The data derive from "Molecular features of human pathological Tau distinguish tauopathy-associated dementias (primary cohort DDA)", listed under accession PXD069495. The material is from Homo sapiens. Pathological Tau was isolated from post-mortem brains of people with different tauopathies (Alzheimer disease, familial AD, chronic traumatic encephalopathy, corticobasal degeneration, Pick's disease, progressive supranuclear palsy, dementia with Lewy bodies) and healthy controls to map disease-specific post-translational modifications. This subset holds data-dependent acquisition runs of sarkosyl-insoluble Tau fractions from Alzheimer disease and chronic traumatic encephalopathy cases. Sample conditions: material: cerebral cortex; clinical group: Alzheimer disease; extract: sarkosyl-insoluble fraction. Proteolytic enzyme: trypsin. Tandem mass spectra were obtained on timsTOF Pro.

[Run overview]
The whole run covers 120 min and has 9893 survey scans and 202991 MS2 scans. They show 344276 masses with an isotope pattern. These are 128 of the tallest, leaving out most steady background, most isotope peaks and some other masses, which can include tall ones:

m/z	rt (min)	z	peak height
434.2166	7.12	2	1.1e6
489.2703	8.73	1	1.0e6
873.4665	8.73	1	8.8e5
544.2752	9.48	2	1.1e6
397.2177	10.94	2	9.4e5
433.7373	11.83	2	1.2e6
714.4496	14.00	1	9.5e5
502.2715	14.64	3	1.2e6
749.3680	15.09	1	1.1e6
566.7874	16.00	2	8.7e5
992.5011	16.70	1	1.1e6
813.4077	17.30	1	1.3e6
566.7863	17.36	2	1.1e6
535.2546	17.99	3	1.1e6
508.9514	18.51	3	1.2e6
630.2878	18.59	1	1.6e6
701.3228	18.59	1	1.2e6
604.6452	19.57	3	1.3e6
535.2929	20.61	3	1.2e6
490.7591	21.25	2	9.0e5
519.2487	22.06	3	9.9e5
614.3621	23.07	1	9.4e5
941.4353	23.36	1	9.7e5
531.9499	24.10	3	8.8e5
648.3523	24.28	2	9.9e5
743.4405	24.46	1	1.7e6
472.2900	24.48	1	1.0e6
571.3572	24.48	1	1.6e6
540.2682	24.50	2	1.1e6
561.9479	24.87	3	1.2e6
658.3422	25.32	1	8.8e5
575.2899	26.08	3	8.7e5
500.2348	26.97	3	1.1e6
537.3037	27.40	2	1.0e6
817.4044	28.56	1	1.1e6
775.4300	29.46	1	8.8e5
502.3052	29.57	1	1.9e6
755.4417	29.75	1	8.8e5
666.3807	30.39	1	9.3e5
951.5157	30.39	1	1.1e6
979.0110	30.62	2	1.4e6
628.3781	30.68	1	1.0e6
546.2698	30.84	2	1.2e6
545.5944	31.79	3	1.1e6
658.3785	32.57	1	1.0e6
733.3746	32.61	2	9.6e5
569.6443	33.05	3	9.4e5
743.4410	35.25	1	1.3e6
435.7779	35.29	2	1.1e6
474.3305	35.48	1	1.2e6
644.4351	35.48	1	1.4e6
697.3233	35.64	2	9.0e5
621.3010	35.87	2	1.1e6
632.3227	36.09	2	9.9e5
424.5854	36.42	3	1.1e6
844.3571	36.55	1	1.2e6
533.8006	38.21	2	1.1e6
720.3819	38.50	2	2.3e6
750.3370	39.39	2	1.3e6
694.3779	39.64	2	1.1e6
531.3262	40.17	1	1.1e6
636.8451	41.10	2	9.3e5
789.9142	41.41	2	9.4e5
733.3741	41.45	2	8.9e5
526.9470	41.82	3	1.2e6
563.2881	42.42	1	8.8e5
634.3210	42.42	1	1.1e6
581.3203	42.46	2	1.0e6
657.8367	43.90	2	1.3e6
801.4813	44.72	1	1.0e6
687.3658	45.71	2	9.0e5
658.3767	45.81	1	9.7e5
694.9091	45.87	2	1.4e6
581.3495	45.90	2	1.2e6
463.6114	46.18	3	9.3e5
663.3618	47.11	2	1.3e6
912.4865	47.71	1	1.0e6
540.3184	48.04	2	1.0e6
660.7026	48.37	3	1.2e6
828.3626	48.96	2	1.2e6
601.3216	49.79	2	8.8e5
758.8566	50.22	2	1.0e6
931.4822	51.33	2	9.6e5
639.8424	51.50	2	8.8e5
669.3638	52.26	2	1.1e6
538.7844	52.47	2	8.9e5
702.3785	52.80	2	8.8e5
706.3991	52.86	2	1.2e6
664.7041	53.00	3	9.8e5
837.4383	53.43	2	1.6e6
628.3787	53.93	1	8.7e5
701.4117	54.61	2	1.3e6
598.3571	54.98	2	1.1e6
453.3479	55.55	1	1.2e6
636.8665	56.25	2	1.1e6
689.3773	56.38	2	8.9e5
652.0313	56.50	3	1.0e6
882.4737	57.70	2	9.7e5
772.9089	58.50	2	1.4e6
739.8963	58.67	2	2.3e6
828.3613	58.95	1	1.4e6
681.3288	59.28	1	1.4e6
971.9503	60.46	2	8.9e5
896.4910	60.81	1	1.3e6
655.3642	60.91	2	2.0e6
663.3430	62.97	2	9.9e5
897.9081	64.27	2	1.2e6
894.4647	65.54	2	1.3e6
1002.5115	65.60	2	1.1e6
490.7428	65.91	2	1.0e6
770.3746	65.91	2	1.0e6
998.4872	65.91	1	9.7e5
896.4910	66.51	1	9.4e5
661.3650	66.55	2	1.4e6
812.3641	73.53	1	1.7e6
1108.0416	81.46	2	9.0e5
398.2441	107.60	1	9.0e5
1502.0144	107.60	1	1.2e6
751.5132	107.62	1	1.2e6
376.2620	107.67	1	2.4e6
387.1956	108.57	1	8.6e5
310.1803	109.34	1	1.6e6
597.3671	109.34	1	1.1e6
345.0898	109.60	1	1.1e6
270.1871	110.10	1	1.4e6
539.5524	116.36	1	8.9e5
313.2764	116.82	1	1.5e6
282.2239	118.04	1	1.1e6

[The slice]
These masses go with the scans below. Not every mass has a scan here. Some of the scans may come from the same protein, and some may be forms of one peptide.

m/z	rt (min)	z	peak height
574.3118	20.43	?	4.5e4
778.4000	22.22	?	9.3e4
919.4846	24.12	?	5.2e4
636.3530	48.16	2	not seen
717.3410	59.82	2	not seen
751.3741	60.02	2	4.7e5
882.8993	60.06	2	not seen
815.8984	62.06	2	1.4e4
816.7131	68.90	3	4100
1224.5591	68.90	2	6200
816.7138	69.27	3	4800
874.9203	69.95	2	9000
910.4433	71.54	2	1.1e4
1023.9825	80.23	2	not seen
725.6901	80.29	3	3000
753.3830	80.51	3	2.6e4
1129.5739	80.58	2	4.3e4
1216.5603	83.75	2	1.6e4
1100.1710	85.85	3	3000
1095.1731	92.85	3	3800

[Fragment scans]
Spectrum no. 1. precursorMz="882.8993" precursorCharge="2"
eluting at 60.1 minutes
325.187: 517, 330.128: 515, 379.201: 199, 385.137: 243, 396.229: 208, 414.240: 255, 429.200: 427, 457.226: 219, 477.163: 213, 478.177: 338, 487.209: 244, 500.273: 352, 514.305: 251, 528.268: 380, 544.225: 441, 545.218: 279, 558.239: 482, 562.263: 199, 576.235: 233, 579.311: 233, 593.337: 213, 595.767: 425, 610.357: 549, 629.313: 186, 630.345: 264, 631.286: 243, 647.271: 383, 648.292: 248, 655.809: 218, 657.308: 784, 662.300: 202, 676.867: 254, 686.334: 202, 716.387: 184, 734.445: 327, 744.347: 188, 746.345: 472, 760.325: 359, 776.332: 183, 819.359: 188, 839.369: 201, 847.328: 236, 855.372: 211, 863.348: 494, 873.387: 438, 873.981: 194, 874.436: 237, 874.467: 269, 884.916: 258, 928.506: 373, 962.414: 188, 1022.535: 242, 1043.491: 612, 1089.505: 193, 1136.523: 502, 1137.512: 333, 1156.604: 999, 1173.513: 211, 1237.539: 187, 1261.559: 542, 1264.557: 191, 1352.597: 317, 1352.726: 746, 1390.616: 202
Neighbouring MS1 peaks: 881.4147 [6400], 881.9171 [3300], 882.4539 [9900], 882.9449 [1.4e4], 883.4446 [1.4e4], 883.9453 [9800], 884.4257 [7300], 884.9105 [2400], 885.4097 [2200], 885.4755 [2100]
Ions assigned: y11 at 1237.539; b5 at 528.268; b6 at 657.308; b7 at 744.347; b8 at 873.387; b10 at 1043.491; b12 at 1261.559; b13 at 1390.616; y4-17 at 487.209; y5-17 at 558.239; b8-18 at 855.372; a5 at 500.273; a6 at 629.313; AEE internal at 330.128; AEDL internal at 429.200
Best candidate: VAEDLESEGLM[Oxidation]AEEVQ
Assignment confidence: 90%
Protein: Spectrin alpha chain, non-erythrocytic 1 (SPTAN1, Q13813)

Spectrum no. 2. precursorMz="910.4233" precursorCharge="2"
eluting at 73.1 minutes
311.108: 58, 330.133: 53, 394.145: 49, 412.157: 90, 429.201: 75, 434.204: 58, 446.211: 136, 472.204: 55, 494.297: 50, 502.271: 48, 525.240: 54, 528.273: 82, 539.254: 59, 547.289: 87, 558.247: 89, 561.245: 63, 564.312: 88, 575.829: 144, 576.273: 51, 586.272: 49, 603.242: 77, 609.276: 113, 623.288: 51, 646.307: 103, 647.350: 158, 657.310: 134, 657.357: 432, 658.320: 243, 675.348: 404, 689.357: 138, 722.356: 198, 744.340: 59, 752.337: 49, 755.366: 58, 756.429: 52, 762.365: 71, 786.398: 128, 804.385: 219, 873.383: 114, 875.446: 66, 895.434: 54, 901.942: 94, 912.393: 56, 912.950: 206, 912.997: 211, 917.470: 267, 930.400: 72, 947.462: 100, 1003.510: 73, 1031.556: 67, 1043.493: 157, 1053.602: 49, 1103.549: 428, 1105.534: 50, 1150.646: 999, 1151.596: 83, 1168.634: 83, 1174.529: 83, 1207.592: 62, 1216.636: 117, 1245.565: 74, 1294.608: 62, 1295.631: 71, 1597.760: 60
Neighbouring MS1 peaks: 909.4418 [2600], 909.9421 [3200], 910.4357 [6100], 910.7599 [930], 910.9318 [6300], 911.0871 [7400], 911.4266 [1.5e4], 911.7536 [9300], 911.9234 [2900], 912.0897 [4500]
Compared with scan 1, the neutral mass is about 55.05 Da heavier. The peaks in common include scan 1's b5, b6, b7, b8 and b10.
Ions assigned: y6 at 646.307; y9 at 947.462; b5 at 528.273; b6 at 657.310; b7 at 744.340; b8 at 873.383; b9 at 930.400; b10 at 1043.493; b11 at 1174.529; b12 at 1245.565; y4-17 at 429.201; y5-17 at 558.247; b9-18 at 912.393
Best candidate: VAEDLESEGLMAEEVQA
Assignment confidence: 99%
Protein: Spectrin alpha chain, non-erythrocytic 1 (SPTAN1, Q13813)

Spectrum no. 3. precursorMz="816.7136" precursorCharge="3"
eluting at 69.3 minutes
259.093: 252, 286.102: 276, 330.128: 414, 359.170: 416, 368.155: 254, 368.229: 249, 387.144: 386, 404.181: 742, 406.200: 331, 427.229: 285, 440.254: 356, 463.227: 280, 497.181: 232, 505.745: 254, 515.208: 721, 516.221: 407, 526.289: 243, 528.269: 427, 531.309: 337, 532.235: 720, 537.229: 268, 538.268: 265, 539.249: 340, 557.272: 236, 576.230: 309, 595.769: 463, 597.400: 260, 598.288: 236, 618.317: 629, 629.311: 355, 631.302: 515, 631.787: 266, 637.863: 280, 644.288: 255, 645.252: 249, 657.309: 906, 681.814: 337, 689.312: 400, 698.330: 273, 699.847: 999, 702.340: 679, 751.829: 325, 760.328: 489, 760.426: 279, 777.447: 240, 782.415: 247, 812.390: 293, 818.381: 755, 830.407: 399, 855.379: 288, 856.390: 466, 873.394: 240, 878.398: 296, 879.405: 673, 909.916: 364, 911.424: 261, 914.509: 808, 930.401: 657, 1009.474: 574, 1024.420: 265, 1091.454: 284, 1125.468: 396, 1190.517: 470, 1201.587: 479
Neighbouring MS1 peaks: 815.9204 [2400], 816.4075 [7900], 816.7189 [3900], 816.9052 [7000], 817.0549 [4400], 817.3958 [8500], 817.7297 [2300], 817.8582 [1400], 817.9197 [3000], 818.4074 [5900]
Against scan 1, the neutral mass is about 683.33 Da heavier. Recurring here: scan 1's b5, b6 and b8.
Ions assigned: y3 at 404.181; y4 at 532.235; y5 at 631.302; y6 at 702.340; y7 at 830.407; b5 at 528.269; b6 at 657.309; b8 at 873.394; b9 at 930.401; b11 at 1190.517; y2-17 at 259.093; y3-17 at 387.144; y4-17 at 515.208; y7-18 at 812.390; b8-18 at 855.379; a6 at 629.311; AEE internal at 330.128; QAVQ internal at 427.229
Best candidate: VAEDLESEGLM[Oxidation]AEEVQAVQQQE
Assignment confidence: 90%
Protein: Spectrin alpha chain, non-erythrocytic 1 (SPTAN1, Q13813)

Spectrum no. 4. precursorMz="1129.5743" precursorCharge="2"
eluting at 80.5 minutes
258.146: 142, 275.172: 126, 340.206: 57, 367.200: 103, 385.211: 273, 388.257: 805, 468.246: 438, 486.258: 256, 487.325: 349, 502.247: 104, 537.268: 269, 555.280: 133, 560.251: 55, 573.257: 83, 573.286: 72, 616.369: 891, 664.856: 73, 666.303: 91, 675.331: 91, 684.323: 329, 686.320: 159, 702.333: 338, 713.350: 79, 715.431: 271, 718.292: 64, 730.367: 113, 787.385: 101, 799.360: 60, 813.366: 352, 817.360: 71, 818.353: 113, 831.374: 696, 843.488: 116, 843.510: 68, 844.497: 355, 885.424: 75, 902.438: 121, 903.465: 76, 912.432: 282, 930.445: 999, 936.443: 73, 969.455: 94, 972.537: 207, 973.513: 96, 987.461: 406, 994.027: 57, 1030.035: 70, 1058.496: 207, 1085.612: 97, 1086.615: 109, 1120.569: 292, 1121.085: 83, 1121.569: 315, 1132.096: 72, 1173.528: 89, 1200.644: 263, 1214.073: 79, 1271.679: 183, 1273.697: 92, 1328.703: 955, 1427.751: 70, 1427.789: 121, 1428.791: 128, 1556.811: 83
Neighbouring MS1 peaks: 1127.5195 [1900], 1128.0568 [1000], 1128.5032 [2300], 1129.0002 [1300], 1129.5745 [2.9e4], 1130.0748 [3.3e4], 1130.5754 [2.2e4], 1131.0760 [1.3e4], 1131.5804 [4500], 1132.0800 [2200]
Ions assigned: y2 at 275.172; y3 at 388.257; y4 at 487.325; y5 at 616.369; y6 at 715.431; y7 at 843.488; y8 at 972.537; y9 at 1085.612; y10 at 1200.644; y11 at 1271.679; y12 at 1328.703; y12^2 at 664.856; y13 at 1427.789; y14 at 1556.811; y18^2 at 994.027; b4 at 385.211; b5 at 486.258; b6 at 573.286; b7 at 702.333; b8 at 831.374; b9 at 930.445; b10 at 987.461; b11 at 1058.496; b12 at 1173.528; y2-17 at 258.146; b4-18 at 367.200; b5-18 at 468.246; b6-18 at 555.280; b7-18 at 684.323; b8-18 at 813.366; b9-18 at 912.432; b10-18 at 969.455; parent-18^2 at 1120.569; y9 iso1 at 1086.615; y13 iso1 at 1428.791
Best candidate: EAALTSEEVGADLEQVEVLQK
Assignment confidence: 99%
Protein: Spectrin alpha chain, non-erythrocytic 1 (SPTAN1, Q13813)

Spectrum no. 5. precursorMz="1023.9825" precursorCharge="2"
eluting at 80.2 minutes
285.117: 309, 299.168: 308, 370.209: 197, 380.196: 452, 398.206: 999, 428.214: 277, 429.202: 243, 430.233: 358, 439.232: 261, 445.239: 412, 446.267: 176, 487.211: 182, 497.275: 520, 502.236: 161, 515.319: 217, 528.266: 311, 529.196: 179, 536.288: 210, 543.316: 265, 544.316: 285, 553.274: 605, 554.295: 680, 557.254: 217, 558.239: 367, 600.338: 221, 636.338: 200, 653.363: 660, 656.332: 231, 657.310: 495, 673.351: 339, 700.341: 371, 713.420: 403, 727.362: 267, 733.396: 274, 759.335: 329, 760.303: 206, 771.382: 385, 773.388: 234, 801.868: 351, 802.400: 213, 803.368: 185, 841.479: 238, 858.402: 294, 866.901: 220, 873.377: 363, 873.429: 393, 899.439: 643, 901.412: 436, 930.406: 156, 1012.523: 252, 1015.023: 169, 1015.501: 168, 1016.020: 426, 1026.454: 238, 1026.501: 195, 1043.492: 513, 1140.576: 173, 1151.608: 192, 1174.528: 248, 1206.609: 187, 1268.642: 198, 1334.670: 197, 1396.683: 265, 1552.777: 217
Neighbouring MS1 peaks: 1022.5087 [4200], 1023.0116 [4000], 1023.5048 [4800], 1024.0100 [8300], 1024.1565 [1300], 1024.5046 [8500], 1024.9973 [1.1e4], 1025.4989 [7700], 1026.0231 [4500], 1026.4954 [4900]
Compared with scan 2, this peptide measures about 227.12 Da heavier. Shared peaks include scan 2's b5, b6, b8, b9, b10 and b11. Moved by the same mass: that scan's y6 to 873.429 (y8 here).
Ions assigned: y4 at 445.239; y5 at 544.316; y6 at 673.351; y7 at 802.400; y8 at 873.429; b5 at 528.266; b6 at 657.310; b8 at 873.377; b9 at 930.406; b10 at 1043.492; b11 at 1174.528; y4-17 at 428.214; y6-17 at 656.332; a10 at 1015.501
Best candidate: VAEDLESEGLMAEEVQAVQ
Assignment confidence: 99%
Protein: Spectrin alpha chain, non-erythrocytic 1 (SPTAN1, Q13813)

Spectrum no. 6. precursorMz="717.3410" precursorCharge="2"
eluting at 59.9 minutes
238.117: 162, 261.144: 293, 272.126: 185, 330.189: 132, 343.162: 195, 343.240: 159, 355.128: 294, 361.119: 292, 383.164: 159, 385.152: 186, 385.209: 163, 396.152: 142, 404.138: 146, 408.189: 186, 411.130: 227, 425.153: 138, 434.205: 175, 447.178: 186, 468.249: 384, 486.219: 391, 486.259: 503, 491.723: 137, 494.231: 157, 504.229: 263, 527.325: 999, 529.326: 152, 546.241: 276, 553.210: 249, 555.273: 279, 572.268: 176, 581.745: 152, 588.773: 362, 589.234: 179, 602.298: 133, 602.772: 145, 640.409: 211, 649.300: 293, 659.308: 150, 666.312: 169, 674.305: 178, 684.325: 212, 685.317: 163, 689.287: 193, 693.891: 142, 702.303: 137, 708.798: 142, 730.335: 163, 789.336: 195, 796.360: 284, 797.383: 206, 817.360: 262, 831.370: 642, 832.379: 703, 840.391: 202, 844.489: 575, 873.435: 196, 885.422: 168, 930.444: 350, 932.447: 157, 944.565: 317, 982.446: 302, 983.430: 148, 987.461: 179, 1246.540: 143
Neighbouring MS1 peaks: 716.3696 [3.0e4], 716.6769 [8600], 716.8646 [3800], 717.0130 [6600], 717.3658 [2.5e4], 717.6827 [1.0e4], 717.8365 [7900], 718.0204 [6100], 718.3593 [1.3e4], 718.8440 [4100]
Compared with scan 4, the neutral mass is about 824.47 Da lighter. Recurring here: that scan's b4, b5, b8, b9 and b10. Shifted by that mass: scan 4's y9 to 261.144 (y2 here), y12 to 504.229 (y5 here).
Ions assigned: y2 at 261.144; y5 at 504.229; b3 at 272.126; b4 at 385.209; b5 at 486.259; b8 at 831.370; b9 at 930.444; b10 at 987.461; y5-18 at 486.219; b5-18 at 468.249; b6-18 at 555.273; b7-18 at 684.325; VGAD internal at 343.162
Best candidate: EAALTSEEVGADLE
Assignment confidence: 99%
Protein: Spectrin alpha chain, non-erythrocytic 1 (SPTAN1, Q13813)

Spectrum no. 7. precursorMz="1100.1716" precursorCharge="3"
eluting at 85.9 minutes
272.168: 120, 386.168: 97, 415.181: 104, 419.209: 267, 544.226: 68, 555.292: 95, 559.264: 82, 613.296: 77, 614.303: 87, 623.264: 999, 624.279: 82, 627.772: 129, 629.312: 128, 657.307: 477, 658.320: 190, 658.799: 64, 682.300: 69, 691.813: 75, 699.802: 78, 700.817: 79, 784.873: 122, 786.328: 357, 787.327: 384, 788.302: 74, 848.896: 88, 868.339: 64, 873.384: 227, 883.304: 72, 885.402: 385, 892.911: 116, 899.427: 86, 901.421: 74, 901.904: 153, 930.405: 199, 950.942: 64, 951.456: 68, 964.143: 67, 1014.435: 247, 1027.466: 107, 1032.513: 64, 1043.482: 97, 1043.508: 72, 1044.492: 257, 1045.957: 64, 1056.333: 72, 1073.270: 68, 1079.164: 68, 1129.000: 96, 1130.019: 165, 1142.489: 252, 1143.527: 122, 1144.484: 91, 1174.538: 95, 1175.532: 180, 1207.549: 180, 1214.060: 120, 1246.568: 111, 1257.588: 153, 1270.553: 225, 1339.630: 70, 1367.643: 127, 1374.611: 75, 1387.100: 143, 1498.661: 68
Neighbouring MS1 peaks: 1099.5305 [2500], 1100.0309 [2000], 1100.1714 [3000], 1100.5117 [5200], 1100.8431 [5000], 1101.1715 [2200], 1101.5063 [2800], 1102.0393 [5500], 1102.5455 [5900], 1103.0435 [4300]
Against scan 3, this peptide measures about 850.37 Da heavier. Shared peaks include scan 3's b6, b8 and b9.
Ions assigned: y2 at 272.168; y3 at 419.209; y5 at 623.264; y6 at 786.328; y7 at 885.402; y8 at 1014.435; y9 at 1142.489; y10 at 1270.553; y11^2 at 699.802; y13^2 at 784.873; y14^2 at 848.896; y17^2 at 1027.466; b4 at 415.181; b6 at 657.307; b8 at 873.384; b9 at 930.405; b10 at 1043.482; b11 at 1174.538; b13 at 1374.611; y5-64 at 559.264; a6 at 629.312; QQE internal at 386.168
Best candidate: VAEDLESEGLMAEEVQAVQQQEVYGM[Oxidation]M[Oxidation]PR
Assignment confidence: 99%
Protein: Spectrin alpha chain, non-erythrocytic 1 (SPTAN1, Q13813)

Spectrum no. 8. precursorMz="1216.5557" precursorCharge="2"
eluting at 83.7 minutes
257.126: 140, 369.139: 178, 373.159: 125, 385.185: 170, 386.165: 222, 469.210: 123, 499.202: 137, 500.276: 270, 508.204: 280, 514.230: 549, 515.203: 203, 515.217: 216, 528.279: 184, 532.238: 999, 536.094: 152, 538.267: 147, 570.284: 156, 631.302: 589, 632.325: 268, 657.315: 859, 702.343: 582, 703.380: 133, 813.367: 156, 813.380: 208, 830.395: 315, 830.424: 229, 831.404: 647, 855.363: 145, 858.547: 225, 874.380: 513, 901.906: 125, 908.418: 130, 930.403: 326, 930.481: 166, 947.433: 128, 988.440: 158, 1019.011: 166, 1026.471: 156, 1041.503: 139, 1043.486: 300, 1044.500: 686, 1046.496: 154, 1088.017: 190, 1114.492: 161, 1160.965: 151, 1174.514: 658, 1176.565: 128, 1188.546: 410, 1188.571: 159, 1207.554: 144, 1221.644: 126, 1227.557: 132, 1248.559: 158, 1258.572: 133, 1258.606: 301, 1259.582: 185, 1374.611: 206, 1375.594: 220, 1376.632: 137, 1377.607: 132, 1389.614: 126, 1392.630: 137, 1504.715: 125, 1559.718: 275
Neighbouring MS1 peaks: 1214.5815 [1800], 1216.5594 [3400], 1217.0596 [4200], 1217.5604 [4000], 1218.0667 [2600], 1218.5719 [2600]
Relative to scan 3, the neutral mass is about 16.02 Da lighter. The peaks in common include that scan's b6, b9, y4, y5, y6 and y7. Moved by the same mass: that scan's b11 to 1174.514.
Ions assigned: y4 at 532.238; y5 at 631.302; y6 at 702.343; y7 at 830.395; y11 at 1258.606; y12 at 1389.614; y14 at 1559.718; b6 at 657.315; b9 at 930.403; b10 at 1043.486; b11 at 1174.514; b13 at 1374.611; y3-18 at 386.165; y4-18 at 514.230; y4-17 at 515.203; y7-17 at 813.380; y9-17 at 1041.503; b8-18 at 855.363; b12-18 at 1227.557; parent-18^2 at 1207.554; QQ internal at 257.126; QQQ internal at 385.185
Best candidate: VAEDLESEGLMAEEVQAVQQQE
Assignment confidence: 90%
Protein: Spectrin alpha chain, non-erythrocytic 1 (SPTAN1, Q13813)

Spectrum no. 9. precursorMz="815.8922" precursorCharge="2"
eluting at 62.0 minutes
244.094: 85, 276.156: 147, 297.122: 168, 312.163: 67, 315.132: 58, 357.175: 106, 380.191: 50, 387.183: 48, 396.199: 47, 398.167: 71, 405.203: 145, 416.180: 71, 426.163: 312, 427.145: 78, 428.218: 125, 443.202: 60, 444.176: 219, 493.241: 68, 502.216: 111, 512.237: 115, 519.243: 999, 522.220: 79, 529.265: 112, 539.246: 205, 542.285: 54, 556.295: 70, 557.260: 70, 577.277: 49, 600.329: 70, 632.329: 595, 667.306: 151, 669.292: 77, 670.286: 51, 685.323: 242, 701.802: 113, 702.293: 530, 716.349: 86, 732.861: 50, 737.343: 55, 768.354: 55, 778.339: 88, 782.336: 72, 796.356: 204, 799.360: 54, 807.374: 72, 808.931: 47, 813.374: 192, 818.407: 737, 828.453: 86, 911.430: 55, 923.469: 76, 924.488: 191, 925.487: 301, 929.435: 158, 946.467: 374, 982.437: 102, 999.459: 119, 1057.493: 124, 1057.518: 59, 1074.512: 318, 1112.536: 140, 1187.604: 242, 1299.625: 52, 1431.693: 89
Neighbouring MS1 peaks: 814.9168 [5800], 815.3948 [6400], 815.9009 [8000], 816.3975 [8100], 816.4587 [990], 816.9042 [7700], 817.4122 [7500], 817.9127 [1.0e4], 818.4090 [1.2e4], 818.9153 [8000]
Ions assigned: y2 at 276.156; y3 at 405.203; y4 at 519.243; y5 at 632.329; y6 at 818.407; y7 at 946.467; y8 at 1074.512; y9 at 1187.604; b3 at 315.132; b4 at 444.176; b5 at 557.260; b6 at 685.323; b7 at 813.374; b8 at 999.459; b9 at 1112.536; y3-18 at 387.183; y4-17 at 502.216; y7-17 at 929.435; y8-17 at 1057.493; y10-17 at 1299.625; b3-18 at 297.122; b4-18 at 426.163; b4-17 at 427.145; b5-18 at 539.246; b6-18 at 667.306; b7-17 at 796.356; b8-17 at 982.437; a4 at 416.180; a5 at 529.265; parent-17^2 at 807.374; NE internal at 244.094; ANEL internal at 428.218
Best candidate: EANELQQWINEKE
Assignment confidence: 99%
Protein: Spectrin alpha chain, non-erythrocytic 1 (SPTAN1, Q13813)

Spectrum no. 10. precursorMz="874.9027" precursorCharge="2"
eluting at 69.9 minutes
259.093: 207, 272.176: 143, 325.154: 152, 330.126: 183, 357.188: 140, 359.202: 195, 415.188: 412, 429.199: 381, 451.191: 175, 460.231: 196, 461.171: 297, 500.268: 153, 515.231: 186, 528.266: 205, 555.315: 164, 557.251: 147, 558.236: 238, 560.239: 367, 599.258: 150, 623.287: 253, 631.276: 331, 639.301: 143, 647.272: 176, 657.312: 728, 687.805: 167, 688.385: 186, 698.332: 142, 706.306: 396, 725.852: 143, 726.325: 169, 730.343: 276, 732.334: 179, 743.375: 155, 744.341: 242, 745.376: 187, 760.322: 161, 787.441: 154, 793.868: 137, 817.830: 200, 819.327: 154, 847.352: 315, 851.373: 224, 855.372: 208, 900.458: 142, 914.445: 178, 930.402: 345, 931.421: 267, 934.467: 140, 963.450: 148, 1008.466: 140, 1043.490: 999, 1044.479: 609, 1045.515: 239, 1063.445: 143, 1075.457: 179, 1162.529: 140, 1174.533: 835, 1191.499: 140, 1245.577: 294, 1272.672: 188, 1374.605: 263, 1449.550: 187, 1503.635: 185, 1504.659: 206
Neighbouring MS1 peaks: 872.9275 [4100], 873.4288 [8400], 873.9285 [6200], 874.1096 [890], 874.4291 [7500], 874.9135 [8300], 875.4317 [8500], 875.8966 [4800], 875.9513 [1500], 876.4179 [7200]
Against scan 1, this peptide measures about 15.99 Da lighter. Shared peaks include that scan's b5, b6, b7 and b10. Shifted by that mass: that scan's b12 to 1245.577, b13 to 1374.605.
Ions assigned: y6 at 706.306; b4 at 415.188; b5 at 528.266; b6 at 657.312; b7 at 744.341; b9 at 930.402; b10 at 1043.490; b11 at 1174.533; b12 at 1245.577; b13 at 1374.605; b14 at 1503.635; y5-18 at 557.251; y5-17 at 558.236; y10-17 at 1075.457; b6-18 at 639.301; b7-18 at 726.325; b8-18 at 855.372; a5 at 500.268; AEDL internal at 429.199; MAEE internal at 461.171
Best candidate: VAEDLESEGLMAEEVQ
Assignment confidence: 99%
Protein: Spectrin alpha chain, non-erythrocytic 1 (SPTAN1, Q13813)

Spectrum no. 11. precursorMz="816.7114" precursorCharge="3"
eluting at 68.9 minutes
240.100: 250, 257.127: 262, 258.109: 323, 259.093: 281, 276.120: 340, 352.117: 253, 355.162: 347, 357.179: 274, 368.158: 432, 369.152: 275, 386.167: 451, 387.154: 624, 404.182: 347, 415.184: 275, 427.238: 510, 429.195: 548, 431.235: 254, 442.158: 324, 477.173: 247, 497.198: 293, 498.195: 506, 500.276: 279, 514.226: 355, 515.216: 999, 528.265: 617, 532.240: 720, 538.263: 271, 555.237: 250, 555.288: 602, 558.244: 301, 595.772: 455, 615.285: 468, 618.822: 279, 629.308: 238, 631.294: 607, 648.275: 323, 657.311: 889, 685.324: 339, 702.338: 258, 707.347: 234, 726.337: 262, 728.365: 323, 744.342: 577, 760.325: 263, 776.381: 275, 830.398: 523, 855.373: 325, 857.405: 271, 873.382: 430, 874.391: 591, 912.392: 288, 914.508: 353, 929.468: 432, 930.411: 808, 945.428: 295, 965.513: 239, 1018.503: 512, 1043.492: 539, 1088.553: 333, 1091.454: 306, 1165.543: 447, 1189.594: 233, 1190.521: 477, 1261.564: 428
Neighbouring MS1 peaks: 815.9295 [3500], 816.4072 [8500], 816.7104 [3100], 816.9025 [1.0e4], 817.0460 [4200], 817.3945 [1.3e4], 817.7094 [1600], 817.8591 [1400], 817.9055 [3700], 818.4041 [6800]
Same precursor as scan 3 and at about the same time. The peaks in common include that scan's b8, b9, b11, y3, y4, y5, y6 and y7.
Ions assigned: y2 at 276.120; y3 at 404.182; y4 at 532.240; y5 at 631.294; y6 at 702.338; y7 at 830.398; y8 at 929.468; b4 at 415.184; b5 at 528.265; b6 at 657.311; b7 at 744.342; b8 at 873.382; b9 at 930.411; b10 at 1043.492; b11 at 1190.521; b12 at 1261.564; y2-18 at 258.109; y2-17 at 259.093; y3-18 at 386.167; y3-17 at 387.154; y4-18 at 514.226; y4-17 at 515.216; y6-17 at 685.324; b7-18 at 726.337; b8-18 at 855.373; b9-18 at 912.392; a5 at 500.276; QQ internal at 257.127; EVQ internal at 357.179; AEDL internal at 429.195
Best candidate: VAEDLESEGLM[Oxidation]AEEVQAVQQQE
Assignment confidence: 99%
Protein: Spectrin alpha chain, non-erythrocytic 1 (SPTAN1, Q13813)

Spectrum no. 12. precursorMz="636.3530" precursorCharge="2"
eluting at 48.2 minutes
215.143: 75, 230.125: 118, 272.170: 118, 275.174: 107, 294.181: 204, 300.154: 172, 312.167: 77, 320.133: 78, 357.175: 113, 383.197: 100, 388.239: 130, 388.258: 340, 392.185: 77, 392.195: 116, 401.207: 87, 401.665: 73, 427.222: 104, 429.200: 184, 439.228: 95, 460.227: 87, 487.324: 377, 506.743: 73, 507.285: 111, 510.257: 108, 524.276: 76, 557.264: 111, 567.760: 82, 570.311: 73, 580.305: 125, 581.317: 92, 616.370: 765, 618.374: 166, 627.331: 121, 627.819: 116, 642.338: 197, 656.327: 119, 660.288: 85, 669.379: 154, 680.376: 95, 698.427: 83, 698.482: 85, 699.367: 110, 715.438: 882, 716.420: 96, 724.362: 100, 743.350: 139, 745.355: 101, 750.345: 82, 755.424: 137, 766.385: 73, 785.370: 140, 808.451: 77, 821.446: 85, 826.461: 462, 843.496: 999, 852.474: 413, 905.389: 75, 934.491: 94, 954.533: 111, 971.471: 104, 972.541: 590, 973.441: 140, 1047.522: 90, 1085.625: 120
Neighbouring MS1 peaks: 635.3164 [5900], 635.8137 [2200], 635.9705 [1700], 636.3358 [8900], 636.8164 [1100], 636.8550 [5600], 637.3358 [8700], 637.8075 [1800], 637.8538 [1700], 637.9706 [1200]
Against scan 4, this peptide measures about 986.44 Da lighter. Recurring here: scan 4's y2, y3, y4, y5, y6, y7, y8 and y9.
Ions assigned: y2 at 275.174; y3 at 388.258; y4 at 487.324; y5 at 616.370; y6 at 715.438; y7 at 843.496; y8 at 972.541; y9 at 1085.625; b3 at 300.154; b4 at 429.200; b5 at 557.264; b6 at 656.327; b7 at 785.370; y7-17 at 826.461; y8-18 at 954.533; a4 at 401.207
Best candidate: ADLEQVEVLQK
Assignment confidence: 99%
Protein: Spectrin alpha chain, non-erythrocytic 1 (SPTAN1, Q13813)

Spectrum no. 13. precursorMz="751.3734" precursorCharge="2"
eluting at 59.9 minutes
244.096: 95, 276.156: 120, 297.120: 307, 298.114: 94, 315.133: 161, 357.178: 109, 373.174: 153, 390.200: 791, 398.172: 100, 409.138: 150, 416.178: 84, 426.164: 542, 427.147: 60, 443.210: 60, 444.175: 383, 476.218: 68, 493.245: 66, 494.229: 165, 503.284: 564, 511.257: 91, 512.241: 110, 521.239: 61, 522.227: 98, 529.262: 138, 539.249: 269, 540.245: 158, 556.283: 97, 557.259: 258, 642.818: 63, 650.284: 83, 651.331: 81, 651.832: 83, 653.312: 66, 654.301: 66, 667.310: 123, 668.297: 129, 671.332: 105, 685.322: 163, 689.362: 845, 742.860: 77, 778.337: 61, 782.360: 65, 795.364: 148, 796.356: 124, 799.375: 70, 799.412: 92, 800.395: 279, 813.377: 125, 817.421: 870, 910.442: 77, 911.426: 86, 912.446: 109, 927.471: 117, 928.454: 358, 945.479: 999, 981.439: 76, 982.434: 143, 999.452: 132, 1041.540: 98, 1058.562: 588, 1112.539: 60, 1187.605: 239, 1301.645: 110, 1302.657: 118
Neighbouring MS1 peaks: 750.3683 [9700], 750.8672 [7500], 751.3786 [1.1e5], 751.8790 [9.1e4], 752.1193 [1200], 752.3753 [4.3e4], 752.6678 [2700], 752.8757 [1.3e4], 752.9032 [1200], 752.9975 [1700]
Against scan 9, the neutral mass is about 129.04 Da lighter. Shared peaks include that scan's b3, b4, b5, b6, b7, b8 and b9. Shifted by that mass: scan 9's y4 to 390.200 (y3 here), y5 to 503.284 (y4 here), y6 to 689.362 (y5 here), y7 to 817.421 (y6 here), y8 to 945.479 (y7 here).
Ions assigned: y2 at 276.156; y3 at 390.200; y4 at 503.284; y5 at 689.362; y6 at 817.421; y7 at 945.479; y8 at 1058.562; y9 at 1187.605; y10 at 1301.645; y10^2 at 651.331; b3 at 315.133; b4 at 444.175; b5 at 557.259; b6 at 685.322; b7 at 813.377; b8 at 999.452; b9 at 1112.539; y3-17 at 373.174; y6-18 at 799.412; y6-17 at 800.395; y7-18 at 927.471; y7-17 at 928.454; y8-17 at 1041.540; y10-17^2 at 642.818; b3-18 at 297.120; b4-18 at 426.164; b4-17 at 427.147; b5-18 at 539.249; b6-18 at 667.310; b6-17 at 668.297; b7-18 at 795.364; b7-17 at 796.356; b8-18 at 981.439; b8-17 at 982.434; a4 at 416.178; a5 at 529.262; parent-17^2 at 742.860; NE internal at 244.096; NEL internal at 357.178; y10^2 iso1 at 651.832; y10 iso1 at 1302.657
Best candidate: EANELQQWINEK
Assignment confidence: 99%
Protein: Spectrin alpha chain, non-erythrocytic 1 (SPTAN1, Q13813)

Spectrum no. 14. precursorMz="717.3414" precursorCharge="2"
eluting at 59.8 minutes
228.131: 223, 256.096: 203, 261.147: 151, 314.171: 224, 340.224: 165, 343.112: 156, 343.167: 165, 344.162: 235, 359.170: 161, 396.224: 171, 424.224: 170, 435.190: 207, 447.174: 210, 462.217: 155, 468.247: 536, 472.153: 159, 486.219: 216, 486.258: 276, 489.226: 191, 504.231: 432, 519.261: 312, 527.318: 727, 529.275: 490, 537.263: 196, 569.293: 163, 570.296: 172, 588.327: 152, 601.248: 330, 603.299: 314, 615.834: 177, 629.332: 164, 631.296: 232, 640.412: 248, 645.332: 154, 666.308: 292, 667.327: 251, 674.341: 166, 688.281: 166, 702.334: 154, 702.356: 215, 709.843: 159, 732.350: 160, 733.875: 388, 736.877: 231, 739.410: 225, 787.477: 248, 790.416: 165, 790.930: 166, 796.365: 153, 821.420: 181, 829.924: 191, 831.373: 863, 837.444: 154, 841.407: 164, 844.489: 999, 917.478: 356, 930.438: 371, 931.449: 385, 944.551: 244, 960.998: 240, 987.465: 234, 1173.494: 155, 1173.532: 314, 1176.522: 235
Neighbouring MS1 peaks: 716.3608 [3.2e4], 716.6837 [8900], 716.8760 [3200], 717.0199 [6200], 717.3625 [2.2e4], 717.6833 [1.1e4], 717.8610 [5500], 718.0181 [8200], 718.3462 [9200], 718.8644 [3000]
The same precursor as scan 6 and at about the same time. Recurring here: scan 6's b5, b8, b9, b10, y2 and y5.
Ions assigned: y2 at 261.147; y5 at 504.231; y6 at 603.299; y7 at 732.350; b5 at 486.258; b7 at 702.334; b8 at 831.373; b9 at 930.438; b10 at 987.465; b12 at 1173.532; y5-18 at 486.219; b5-18 at 468.247; a7 at 674.341; TSEE internal at 447.174; b9 iso1 at 931.449
Best candidate: EAALTSEEVGADLE
Assignment confidence: 80%
Protein: Spectrin alpha chain, non-erythrocytic 1 (SPTAN1, Q13813), if the peptide is right

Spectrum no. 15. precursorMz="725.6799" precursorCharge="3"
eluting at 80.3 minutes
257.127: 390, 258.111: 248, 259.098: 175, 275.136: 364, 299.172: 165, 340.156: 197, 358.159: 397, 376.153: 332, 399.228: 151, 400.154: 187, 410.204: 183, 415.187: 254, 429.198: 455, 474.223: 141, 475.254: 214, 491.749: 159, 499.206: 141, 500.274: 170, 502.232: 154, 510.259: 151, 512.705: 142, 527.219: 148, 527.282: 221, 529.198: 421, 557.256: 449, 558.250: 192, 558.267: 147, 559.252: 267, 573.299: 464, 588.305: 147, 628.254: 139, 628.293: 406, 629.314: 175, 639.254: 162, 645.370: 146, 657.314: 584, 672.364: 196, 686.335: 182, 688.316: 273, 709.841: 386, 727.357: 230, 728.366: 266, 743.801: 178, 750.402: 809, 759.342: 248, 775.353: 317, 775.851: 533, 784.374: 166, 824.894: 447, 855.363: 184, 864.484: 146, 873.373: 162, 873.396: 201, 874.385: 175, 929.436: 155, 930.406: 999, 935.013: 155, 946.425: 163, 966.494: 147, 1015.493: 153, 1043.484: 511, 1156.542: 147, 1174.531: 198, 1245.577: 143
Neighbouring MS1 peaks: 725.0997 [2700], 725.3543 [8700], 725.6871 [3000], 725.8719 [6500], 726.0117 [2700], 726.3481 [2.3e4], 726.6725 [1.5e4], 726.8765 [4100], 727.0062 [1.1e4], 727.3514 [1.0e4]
Compared with scan 5, the neutral mass is about 128.07 Da heavier. Recurring here: that scan's b6, b8, b9, b10 and b11. Moved by the same mass: that scan's y4 to 573.299 (y5 here).
Ions assigned: y2 at 275.136; y5 at 573.299; y6 at 672.364; b4 at 415.187; b6 at 657.314; b8 at 873.373; b9 at 930.406; b10 at 1043.484; b11 at 1174.531; b12 at 1245.577; y2-17 at 258.111; y7-17 at 784.374; b5-18 at 510.259; b8-18 at 855.363; a6 at 629.314; a10 at 1015.493; VQA internal at 299.172; EDL internal at 358.159; AEDL internal at 429.198
Best candidate: VAEDLESEGLMAEEVQAVQQ
Assignment confidence: 99%
Protein: Spectrin alpha chain, non-erythrocytic 1 (SPTAN1, Q13813)

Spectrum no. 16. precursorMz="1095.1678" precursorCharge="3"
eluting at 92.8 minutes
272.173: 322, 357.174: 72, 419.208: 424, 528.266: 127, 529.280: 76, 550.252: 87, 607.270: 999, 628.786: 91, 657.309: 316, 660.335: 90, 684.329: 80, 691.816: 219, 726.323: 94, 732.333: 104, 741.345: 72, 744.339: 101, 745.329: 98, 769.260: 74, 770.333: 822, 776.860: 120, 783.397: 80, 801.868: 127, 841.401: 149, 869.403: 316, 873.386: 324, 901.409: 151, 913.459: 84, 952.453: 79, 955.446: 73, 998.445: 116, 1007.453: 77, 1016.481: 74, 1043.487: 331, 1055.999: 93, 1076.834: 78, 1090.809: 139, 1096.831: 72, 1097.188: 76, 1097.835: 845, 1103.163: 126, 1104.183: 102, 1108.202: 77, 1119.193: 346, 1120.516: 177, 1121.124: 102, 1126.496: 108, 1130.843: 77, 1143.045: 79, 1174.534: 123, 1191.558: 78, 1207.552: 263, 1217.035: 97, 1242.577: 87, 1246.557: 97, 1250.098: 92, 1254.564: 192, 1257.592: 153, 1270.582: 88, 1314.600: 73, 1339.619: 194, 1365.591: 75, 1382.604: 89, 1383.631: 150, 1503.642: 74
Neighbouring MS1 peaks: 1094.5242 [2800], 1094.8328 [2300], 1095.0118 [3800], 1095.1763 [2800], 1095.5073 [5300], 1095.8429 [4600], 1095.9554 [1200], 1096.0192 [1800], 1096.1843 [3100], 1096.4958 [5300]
Ions assigned: y2 at 272.173; y3 at 419.208; y4 at 550.252; y5 at 607.270; y6 at 770.333; y7 at 869.403; y8 at 998.445; y9 at 1126.496; y10 at 1254.564; y11 at 1382.604; y11^2 at 691.816; y12^2 at 741.345; y13^2 at 776.860; y19^2 at 1120.516; b5 at 528.266; b6 at 657.309; b7 at 744.339; b8 at 873.386; b10 at 1043.487; b11 at 1174.534; b14 at 1503.642; y11-17 at 1365.591; y12-18^2 at 732.333; b7-18 at 726.323
Best candidate: VAEDLESEGLMAEEVQAVQQQEVYGMM[Oxidation]PR selected as M+1
Assignment confidence: 75%
Other possibilities: VAEDLESEGLMAEEVQ[Deamidated]AVQQQEVYGMM[Oxidation]PR (prob. 10%)
The extra dalton could be deamidation or an isotope peak.
Protein: Spectrin alpha chain, non-erythrocytic 1 (SPTAN1, Q13813)

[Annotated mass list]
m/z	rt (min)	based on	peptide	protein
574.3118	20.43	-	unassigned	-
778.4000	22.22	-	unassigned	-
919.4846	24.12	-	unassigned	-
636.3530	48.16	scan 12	ADLEQVEVLQK	SPTAN1
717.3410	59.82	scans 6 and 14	EAALTSEEVGADLE	SPTAN1
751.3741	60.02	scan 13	EANELQQWINEK	SPTAN1
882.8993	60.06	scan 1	VAEDLESEGLM[Oxidation]AEEVQ	SPTAN1
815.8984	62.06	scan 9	EANELQQWINEKE	SPTAN1
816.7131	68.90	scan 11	VAEDLESEGLM[Oxidation]AEEVQAVQQQE	SPTAN1
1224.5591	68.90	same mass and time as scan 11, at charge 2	VAEDLESEGLM[Oxidation]AEEVQAVQQQE	SPTAN1
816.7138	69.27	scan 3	VAEDLESEGLM[Oxidation]AEEVQAVQQQE	SPTAN1
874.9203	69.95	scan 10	VAEDLESEGLMAEEVQ	SPTAN1
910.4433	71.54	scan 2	VAEDLESEGLMAEEVQA	SPTAN1
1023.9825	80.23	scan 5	VAEDLESEGLMAEEVQAVQ	SPTAN1
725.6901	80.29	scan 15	VAEDLESEGLMAEEVQAVQQ	SPTAN1
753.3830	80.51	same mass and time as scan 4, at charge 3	EAALTSEEVGADLEQVEVLQK	SPTAN1
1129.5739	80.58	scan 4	EAALTSEEVGADLEQVEVLQK	SPTAN1
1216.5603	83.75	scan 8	VAEDLESEGLMAEEVQAVQQQE	SPTAN1
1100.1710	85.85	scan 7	VAEDLESEGLMAEEVQAVQQQEVYGM[Oxidation]M[Oxidation]PR	SPTAN1
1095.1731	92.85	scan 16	VAEDLESEGLMAEEVQAVQQQEVYGMM[Oxidation]PR selected as M+1 (uncertain)	SPTAN1

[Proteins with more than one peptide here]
- Scans 1, 2, 3, 4, 5, 6, 7, 8, 9, 10, 11, 12, 13, 15 and 16: 11 peptides of Spectrin alpha chain, non-erythrocytic 1 (SPTAN1, Q13813). These scans cover residues 1099-1131 and 1153-1181 of its 2472 residues. Scan 14 may belong here too.